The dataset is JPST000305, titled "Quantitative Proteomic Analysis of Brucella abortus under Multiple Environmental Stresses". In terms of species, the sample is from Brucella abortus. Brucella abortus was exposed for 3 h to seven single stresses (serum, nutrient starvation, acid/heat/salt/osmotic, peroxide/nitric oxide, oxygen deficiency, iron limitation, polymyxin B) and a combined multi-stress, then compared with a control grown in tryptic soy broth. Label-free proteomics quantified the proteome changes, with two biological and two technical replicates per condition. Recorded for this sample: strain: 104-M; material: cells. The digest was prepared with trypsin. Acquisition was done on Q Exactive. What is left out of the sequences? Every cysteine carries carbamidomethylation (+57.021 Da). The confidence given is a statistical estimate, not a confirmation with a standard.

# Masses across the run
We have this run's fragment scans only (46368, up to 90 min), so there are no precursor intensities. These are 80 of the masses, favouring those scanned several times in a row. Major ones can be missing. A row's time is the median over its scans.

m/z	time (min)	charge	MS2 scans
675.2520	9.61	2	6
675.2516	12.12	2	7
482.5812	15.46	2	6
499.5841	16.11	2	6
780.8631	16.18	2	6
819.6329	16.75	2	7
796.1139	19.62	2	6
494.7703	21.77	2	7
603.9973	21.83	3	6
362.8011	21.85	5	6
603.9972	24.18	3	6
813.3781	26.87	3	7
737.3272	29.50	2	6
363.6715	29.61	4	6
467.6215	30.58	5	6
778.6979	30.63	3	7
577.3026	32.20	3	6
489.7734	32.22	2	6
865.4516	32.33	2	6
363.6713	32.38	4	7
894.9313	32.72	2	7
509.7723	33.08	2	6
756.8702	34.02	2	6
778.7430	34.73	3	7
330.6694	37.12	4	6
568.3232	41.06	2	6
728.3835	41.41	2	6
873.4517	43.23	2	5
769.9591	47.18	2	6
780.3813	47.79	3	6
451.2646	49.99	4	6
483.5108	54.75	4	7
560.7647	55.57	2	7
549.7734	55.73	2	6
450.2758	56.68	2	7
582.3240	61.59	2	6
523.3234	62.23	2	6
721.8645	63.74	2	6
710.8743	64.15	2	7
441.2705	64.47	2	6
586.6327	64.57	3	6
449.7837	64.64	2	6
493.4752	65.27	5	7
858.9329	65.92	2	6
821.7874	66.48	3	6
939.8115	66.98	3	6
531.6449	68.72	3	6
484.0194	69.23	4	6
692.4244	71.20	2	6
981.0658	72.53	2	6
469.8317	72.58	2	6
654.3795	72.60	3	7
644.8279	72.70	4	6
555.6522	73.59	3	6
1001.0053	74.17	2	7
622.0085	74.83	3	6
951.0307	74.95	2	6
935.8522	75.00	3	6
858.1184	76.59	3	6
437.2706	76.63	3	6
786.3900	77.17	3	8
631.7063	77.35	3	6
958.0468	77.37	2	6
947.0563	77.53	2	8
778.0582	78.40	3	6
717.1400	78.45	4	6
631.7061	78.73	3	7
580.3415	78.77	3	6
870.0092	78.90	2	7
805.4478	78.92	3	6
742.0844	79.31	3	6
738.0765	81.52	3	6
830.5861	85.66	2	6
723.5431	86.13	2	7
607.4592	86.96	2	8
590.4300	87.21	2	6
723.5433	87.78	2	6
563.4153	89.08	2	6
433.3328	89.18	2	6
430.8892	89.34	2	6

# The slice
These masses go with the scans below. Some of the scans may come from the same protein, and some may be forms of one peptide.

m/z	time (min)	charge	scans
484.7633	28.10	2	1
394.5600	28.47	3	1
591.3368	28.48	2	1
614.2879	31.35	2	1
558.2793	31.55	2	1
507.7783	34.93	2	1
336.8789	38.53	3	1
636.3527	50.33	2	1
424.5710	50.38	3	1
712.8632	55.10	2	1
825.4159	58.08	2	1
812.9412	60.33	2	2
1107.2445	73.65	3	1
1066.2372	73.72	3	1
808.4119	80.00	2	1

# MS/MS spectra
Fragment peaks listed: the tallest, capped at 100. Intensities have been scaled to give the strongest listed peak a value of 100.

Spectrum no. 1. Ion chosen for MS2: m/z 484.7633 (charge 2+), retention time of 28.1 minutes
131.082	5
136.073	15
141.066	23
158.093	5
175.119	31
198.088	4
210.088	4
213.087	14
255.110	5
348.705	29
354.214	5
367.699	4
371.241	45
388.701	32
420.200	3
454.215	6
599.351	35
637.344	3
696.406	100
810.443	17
Ions assigned:
mz,ion
175.119,y1 +R
371.241,y3 +PV
599.351,y5 +DL
696.406,y6 +P
348.705,y6 2+
810.443,y7 +N
158.093,y1-NH3
354.214,y3-NH3
141.066,b2-H2O
255.110,b3-H2O
131.082,a2
213.087,PD internal
Best hit: GTNPDLPVR
P(correct): 0.99
Protein: GTP pyrophosphokinase rsh (rsh, Q57E90)

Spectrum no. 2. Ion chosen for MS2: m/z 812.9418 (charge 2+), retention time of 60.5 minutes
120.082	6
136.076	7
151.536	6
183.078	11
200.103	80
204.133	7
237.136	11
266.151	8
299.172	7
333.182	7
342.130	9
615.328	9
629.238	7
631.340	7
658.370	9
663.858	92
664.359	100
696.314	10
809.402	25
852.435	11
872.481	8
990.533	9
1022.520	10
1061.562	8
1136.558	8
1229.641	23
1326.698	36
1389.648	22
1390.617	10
Ions assigned:
mz,ion
204.133,y2 +GK
990.533,y9
1061.562,y10 +A
1229.641,y12 +PA
615.328,y12 2+
1326.698,y13 +P
663.858,y13 2+
200.103,b2 +AQ
299.172,b3 +V
658.370,y7-NH3
183.078,b2-NH3
266.151,PPA internal
664.359,y13 2+ isotope
Best hit: AQVPPAAWESLVATGK
P(correct): 0.90
Protein: GTP pyrophosphokinase rsh (rsh, Q57E90)
Apparently also in the isolation window: AHNEMLLPDEATDEAVANAIDAK [z=3] - y6 631.340, b6 696.314, b7 809.402, y9 872.481

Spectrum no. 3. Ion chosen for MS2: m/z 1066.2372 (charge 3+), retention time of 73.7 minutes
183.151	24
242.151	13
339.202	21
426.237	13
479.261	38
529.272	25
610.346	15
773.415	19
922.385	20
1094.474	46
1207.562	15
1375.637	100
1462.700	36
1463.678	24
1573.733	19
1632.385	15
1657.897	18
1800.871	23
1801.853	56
Ions assigned:
mz,ion
529.272,y4
922.385,y7 +YDD
1094.474,y9 +TA
1207.562,y10 +L
1375.637,y12 +PA
1462.700,y13 +S
1800.871,y16 +PIQ
1573.733,y14-NH3
242.151,LQ internal
339.202,LQP internal
426.237,PIQS internal
Best hit: IVGILQPGAGITIYPIQSPALTAYDDQPER
P(correct): 0.60
Protein: GTP pyrophosphokinase rsh (rsh, Q57E90), if the peptide is right

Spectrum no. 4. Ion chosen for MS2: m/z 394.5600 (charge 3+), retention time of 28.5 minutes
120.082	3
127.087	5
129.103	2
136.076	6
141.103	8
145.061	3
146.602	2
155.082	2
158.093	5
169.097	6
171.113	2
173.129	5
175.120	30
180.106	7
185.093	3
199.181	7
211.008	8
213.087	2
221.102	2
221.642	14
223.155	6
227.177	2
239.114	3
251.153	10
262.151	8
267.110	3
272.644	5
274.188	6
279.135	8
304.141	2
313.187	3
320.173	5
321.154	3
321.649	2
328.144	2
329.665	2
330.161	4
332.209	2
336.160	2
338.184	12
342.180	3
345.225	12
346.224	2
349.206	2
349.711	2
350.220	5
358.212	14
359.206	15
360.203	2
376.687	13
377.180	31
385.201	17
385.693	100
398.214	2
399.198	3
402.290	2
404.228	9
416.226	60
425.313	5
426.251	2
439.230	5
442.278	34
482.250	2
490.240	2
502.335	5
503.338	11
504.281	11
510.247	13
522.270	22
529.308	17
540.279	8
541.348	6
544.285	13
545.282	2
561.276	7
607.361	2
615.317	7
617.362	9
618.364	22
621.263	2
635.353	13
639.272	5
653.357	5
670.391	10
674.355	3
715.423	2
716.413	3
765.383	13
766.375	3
Ions assigned:
mz,ion
175.120,y1 +R
262.151,y2 +S
359.206,y3 +P
180.106,y3 2+
416.226,y4 +G
529.308,y5 +I
338.184,b3 +SIH
439.230,b4 +T
540.279,b5 +T
653.357,b6 +I
504.281,b10 2+
158.093,y1-NH3
342.180,y3-NH3
398.214,y4-H2O
399.198,y4-NH3
313.187,y6-NH3 2+
320.173,b3-H2O
522.270,b5-H2O
635.353,b6-H2O
173.129,a2
Best hit: SIHTTIIGPSR
P(correct): 0.99
Protein: GTP pyrophosphokinase rsh (rsh, Q57E90)
Apparently also in the isolation window: DGSLHEVPAVR [z=3] - y2 274.188, y3 345.225, y4 442.278, y5 541.348, b6 639.272, y6 670.391

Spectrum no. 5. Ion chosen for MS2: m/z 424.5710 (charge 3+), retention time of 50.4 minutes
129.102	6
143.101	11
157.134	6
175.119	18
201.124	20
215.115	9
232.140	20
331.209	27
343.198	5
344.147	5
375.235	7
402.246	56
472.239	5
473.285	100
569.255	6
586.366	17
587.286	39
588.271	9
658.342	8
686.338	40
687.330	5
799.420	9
Ions assigned:
mz,ion
175.119,y1 +R
232.140,y2 +G
331.209,y3 +V
402.246,y4 +A
473.285,y5 +A
586.366,y6 +L
343.198,b3 +KDV
472.239,b4 +E
686.338,b6 +DV
799.420,b7 +L
215.115,y2-NH3
569.255,b5-H2O
658.342,a6
344.147,DVE internal
Best hit: KDVEDVLAAVGR
P(correct): 0.99
Protein: GTP pyrophosphokinase rsh (rsh, Q57E90)

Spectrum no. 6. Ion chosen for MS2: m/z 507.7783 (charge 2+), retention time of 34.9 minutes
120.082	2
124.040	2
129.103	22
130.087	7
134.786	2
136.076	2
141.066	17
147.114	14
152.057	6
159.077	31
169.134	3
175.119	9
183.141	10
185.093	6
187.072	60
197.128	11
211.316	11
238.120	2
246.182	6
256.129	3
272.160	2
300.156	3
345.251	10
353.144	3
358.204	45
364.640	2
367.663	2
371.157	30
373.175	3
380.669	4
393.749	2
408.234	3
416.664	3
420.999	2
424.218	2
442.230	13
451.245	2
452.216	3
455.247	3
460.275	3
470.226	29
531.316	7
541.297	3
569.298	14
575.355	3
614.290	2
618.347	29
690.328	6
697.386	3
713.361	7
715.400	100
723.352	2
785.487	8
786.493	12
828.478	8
Ions assigned:
mz,ion
147.114,y1 +K
246.182,y2 +V
345.251,y3 +V
460.275,y4 +D
531.316,y5 +A
618.347,y6 +S
715.400,y7 +P
358.204,y7 2+
828.478,y8 +L
187.072,b2 +GE
300.156,b3 +L
129.103,y1-H2O
130.087,y1-NH3
697.386,y7-H2O
159.077,a2
272.160,a3
185.093,PS internal
238.120,PSA-H2O internal
256.129,PSA internal
371.157,PSAD internal
373.175,SADV internal
470.226,PSADV internal
569.298,PSADVV internal
Best hit: GELPSADVVK
P(correct): 0.99
Protein: GTP pyrophosphokinase rsh (rsh, Q57E90)

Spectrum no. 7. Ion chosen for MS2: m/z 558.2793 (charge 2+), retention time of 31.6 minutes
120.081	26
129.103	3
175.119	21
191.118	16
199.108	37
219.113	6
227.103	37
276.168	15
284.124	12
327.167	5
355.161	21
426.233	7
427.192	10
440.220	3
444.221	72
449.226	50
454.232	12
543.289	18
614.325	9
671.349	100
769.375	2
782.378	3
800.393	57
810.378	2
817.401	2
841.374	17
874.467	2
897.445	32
Ions assigned:
mz,ion
175.119,y1 +R
444.221,y4 +PGD
543.289,y5 +V
614.325,y6 +A
671.349,y7 +G
800.393,y8 +E
897.445,y9 +P
449.226,y9 2+
219.113,b2 +FA
782.378,y8-H2O
440.220,y9-H2O 2+
191.118,a2
199.108,PE-CO internal
227.103,PE internal
284.124,PEG internal
355.161,APEG internal
454.232,PEGAV internal
120.081,imm F
Best hit: FAPEGAVPGDR
P(correct): 0.99
Protein: GTP pyrophosphokinase rsh (rsh, Q57E90)

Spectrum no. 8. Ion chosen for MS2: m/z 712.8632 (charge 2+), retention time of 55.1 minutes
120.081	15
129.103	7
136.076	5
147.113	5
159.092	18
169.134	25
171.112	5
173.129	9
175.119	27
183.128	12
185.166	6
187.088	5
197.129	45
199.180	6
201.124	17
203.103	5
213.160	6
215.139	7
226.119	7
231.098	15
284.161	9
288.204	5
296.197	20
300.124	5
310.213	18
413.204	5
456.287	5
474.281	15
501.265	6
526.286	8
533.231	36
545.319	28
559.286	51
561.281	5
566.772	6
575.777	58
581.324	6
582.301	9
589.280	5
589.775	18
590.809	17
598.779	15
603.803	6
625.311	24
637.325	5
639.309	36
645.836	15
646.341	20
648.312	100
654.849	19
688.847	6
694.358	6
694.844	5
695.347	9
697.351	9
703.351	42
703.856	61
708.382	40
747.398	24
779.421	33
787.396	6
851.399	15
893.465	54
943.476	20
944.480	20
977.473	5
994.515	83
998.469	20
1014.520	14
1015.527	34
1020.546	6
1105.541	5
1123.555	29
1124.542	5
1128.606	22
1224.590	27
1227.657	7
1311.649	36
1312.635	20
Ions assigned:
mz,ion
175.119,y1 +R
288.204,y2 +L
474.281,y3 +W
545.319,y4 +A
708.382,y5 +Y
779.421,y6 +A
893.465,y7 +N
994.515,y8 +T
1123.555,y9 +E
1224.590,y10 +T
1311.649,y11 +S
201.124,b2 +IS
977.473,y8-NH3
1105.541,y9-H2O
603.803,y10-H2O 2+
284.161,b3-H2O
413.204,b4-H2O
173.129,a2
703.856,precursor-H2O 2+
136.076,imm Y
159.092,imm W
Best hit: ISTETNAYAWLR
P(correct): 0.99
Protein: GTP pyrophosphokinase rsh (rsh, Q57E90)
Apparently also in the isolation window: VPVIAGVIDPATDR [z=2] - b2 197.129, b3 296.197, y5 559.286, y7 787.396, y10 1014.520

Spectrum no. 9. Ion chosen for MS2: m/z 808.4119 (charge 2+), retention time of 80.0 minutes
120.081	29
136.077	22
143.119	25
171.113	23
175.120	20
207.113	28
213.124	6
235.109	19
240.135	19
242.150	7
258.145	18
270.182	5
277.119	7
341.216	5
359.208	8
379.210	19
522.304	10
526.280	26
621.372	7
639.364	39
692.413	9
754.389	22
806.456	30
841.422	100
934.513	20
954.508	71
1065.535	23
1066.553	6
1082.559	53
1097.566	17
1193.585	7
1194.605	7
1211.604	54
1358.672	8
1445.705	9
Ions assigned:
mz,ion
175.120,y1 +R
379.210,y3 +GF
526.280,y4 +F
639.364,y5 +I
754.389,y6 +D
841.422,y7 +S
954.508,y8 +L
1082.559,y9 +Q
1211.604,y10 +E
1358.672,y11 +F
1445.705,y12 +S
171.113,b2 +GL
258.145,b3 +S
1065.535,y9-NH3
1193.585,y10-H2O
240.135,b3-H2O
143.119,a2
207.113,SF-CO internal
235.109,SF internal
242.150,QL internal
277.119,FE internal
120.081,imm F
Best hit: GLSFEQLSDIFGFR
P(correct): 0.99
Protein: GTP pyrophosphokinase rsh (rsh, Q57E90)
Apparently also in the isolation window: LGVALQGLSIAETAYQNAVIYAR [z=3] - b3 270.182, y4 522.304, y5 621.372, y6 692.413, y7 806.456, y8 934.513

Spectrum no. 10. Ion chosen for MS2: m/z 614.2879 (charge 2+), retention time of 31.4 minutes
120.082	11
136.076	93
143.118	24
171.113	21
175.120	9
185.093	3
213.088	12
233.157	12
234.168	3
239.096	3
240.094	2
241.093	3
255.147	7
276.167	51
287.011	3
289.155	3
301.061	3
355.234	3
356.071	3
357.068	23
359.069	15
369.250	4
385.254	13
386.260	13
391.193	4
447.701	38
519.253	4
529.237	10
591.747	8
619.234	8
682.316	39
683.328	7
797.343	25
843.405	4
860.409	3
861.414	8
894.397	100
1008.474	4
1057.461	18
Ions assigned:
mz,ion
175.120,y1 +R
276.167,y2 +T
391.193,y3 +D
519.253,y4 +Q
682.316,y5 +Y
797.343,y6 +D
894.397,y7 +P
447.701,y7 2+
1057.461,y8 +Y
529.237,y8 2+
171.113,b2 +AV
143.118,a2
185.093,PD-CO internal
213.088,PD internal
619.234,PDYQD internal
136.076,imm Y
Best hit: AVYPDYQDTR
P(correct): 0.99
Protein: GTP pyrophosphokinase rsh (rsh, Q57E90)

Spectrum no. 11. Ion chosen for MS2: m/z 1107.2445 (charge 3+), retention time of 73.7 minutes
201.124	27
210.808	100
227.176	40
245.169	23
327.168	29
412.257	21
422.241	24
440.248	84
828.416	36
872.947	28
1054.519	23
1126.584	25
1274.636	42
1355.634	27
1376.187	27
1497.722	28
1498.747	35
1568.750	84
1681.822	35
Ions assigned:
mz,ion
828.416,y7
1126.584,y10 +ANI
1355.634,y12 +ND
1497.722,y14 +AA
1568.750,y15 +A
1681.822,y16 +I
1274.636,y25 2+
201.124,b2 +IS
440.248,b5-H2O
Best hit: ISVSAINSPGSLAEIAQIAAANDANIHNLSMAR
P(correct): 0.90
Protein: GTP pyrophosphokinase rsh (rsh, Q57E90)

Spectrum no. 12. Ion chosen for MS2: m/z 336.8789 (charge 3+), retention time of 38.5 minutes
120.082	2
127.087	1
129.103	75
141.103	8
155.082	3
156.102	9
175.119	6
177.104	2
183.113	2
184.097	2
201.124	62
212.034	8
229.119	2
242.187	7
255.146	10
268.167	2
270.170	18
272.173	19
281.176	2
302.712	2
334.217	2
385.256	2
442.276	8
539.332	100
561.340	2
Ions assigned:
mz,ion
175.119,y1 +R
272.173,y2 +P
385.256,y3 +L
442.276,y4 +G
539.332,y5 +P
270.170,y5 2+
334.217,y6 2+ +K
229.119,b2 +DI
255.146,y2-NH3
201.124,a2
127.087,PG-CO internal
155.082,PG internal
242.187,LK internal
268.167,PGL internal
Best hit: DILKPGLPR
P(correct): 0.99
Protein: GTP pyrophosphokinase rsh (rsh, Q57E90)

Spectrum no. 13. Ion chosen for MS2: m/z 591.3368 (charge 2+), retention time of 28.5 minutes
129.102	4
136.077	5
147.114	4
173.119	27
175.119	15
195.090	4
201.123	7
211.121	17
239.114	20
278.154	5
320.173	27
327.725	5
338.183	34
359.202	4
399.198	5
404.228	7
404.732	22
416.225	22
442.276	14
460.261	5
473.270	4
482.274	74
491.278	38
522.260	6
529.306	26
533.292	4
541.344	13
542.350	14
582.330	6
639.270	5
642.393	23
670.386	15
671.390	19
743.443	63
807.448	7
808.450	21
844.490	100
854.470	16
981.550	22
Same neutral mass as scan 4, at another charge and at about the same time. The peaks in common include scan 4's b3, y1, y3, y4 and y5.
Ions assigned:
mz,ion
175.119,y1 +R
359.202,y3 +PS
416.225,y4 +G
529.306,y5 +I
642.393,y6 +I
743.443,y7 +T
844.490,y8 +T
981.550,y9 +H
491.278,y9 2+
201.123,b2 +SI
338.183,b3 +H
399.198,y4-NH3
482.274,y9-H2O 2+
320.173,b3-H2O
582.330,precursor-H2O 2+
211.121,HT-CO internal
239.114,HT internal
Best hit: SIHTTIIGPSR
P(correct): 0.99
Protein: GTP pyrophosphokinase rsh (rsh, Q57E90)
Apparently also in the isolation window: DGSLHEVPAVR [z=2] - y4 442.276, y5 541.344, b6 639.270, y6 670.386, y7 807.448

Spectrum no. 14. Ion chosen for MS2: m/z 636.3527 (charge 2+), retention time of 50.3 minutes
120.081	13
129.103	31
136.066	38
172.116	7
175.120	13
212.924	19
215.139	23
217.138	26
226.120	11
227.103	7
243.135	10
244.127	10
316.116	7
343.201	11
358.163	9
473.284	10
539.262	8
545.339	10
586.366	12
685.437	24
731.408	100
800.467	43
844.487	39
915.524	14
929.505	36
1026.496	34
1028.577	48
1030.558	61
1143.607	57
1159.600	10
The same neutral mass as scan 5, in a different charge state and at about the same time. Shared peaks include that scan's b3, y1, y5 and y6.
Ions assigned:
mz,ion
175.120,y1 +R
473.284,y5
586.366,y6 +L
685.437,y7 +V
800.467,y8 +D
929.505,y9 +E
1028.577,y10 +V
1143.607,y11 +D
244.127,b2 +KD
343.201,b3 +V
226.120,b2-H2O
227.103,b2-NH3
Best hit: KDVEDVLAAVGR
P(correct): 0.99
Protein: GTP pyrophosphokinase rsh (rsh, Q57E90)

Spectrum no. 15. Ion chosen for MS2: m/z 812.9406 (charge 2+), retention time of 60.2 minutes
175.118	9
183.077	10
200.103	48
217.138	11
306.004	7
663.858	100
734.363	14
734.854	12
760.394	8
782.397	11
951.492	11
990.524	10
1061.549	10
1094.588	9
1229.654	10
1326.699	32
The same precursor as scan 2 and at about the same time. The peaks in common include scan 2's b2, y9, y10, y12, y13 and y13 2+.
Ions assigned:
mz,ion
990.524,y9
1061.549,y10 +A
1229.654,y12 +PA
1326.699,y13 +P
663.858,y13 2+
200.103,b2 +AQ
183.077,b2-NH3
Best hit: AQVPPAAWESLVATGK
P(correct): 0.90
Protein: GTP pyrophosphokinase rsh (rsh, Q57E90)

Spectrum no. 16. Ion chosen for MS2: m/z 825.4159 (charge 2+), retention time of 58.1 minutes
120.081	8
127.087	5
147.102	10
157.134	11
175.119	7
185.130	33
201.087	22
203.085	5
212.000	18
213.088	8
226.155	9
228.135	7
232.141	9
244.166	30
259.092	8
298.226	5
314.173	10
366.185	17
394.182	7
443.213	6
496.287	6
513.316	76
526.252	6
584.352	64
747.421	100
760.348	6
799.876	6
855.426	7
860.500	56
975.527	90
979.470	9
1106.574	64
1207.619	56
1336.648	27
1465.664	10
Ions assigned:
mz,ion
175.119,y1 +R
232.141,y2 +G
513.316,y5 +PLA
584.352,y6 +A
747.421,y7 +Y
860.500,y8 +I
975.527,y9 +D
1106.574,y10 +M
1207.619,y11 +T
1336.648,y12 +E
185.130,b2 +IA
314.173,b3 +E
443.213,b4 +E
496.287,y5-NH3
760.348,y14-NH3 2+
526.252,b5-H2O
157.134,a2
201.087,AE internal
259.092,EE internal
Best hit: IAEETMDIYAPLAGR
P(correct): 0.99
Protein: GTP pyrophosphokinase rsh (rsh, Q57E90)

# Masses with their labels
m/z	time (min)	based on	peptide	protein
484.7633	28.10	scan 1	GTNPDLPVR	rsh
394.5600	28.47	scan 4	SIHTTIIGPSR	rsh
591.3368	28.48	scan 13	SIHTTIIGPSR	rsh
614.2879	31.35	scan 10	AVYPDYQDTR	rsh
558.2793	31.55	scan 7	FAPEGAVPGDR	rsh
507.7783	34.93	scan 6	GELPSADVVK	rsh
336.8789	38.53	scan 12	DILKPGLPR	rsh
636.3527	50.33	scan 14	KDVEDVLAAVGR	rsh
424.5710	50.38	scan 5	KDVEDVLAAVGR	rsh
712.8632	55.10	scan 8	ISTETNAYAWLR	rsh
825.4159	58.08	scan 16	IAEETMDIYAPLAGR	rsh
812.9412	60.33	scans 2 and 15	AQVPPAAWESLVATGK	rsh
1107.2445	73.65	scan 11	ISVSAINSPGSLAEIAQIAAANDANIHNLSMAR	rsh
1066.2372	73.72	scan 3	IVGILQPGAGITIYPIQSPALTAYDDQPER (uncertain)	rsh, if the peptide is right
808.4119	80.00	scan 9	GLSFEQLSDIFGFR	rsh

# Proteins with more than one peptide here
- Scans 1, 2, 4, 5, 6, 7, 8, 9, 10, 11, 12, 13, 14, 15 and 16: 12 peptides of GTP pyrophosphokinase rsh (rsh, Q57E90). These scans cover residues 158-172, 251-264, 305-315, 353-364, 454-469, 508-516, 520-551, 608-627 and 677-709 of its 750 residues. Scan 3 may belong here too.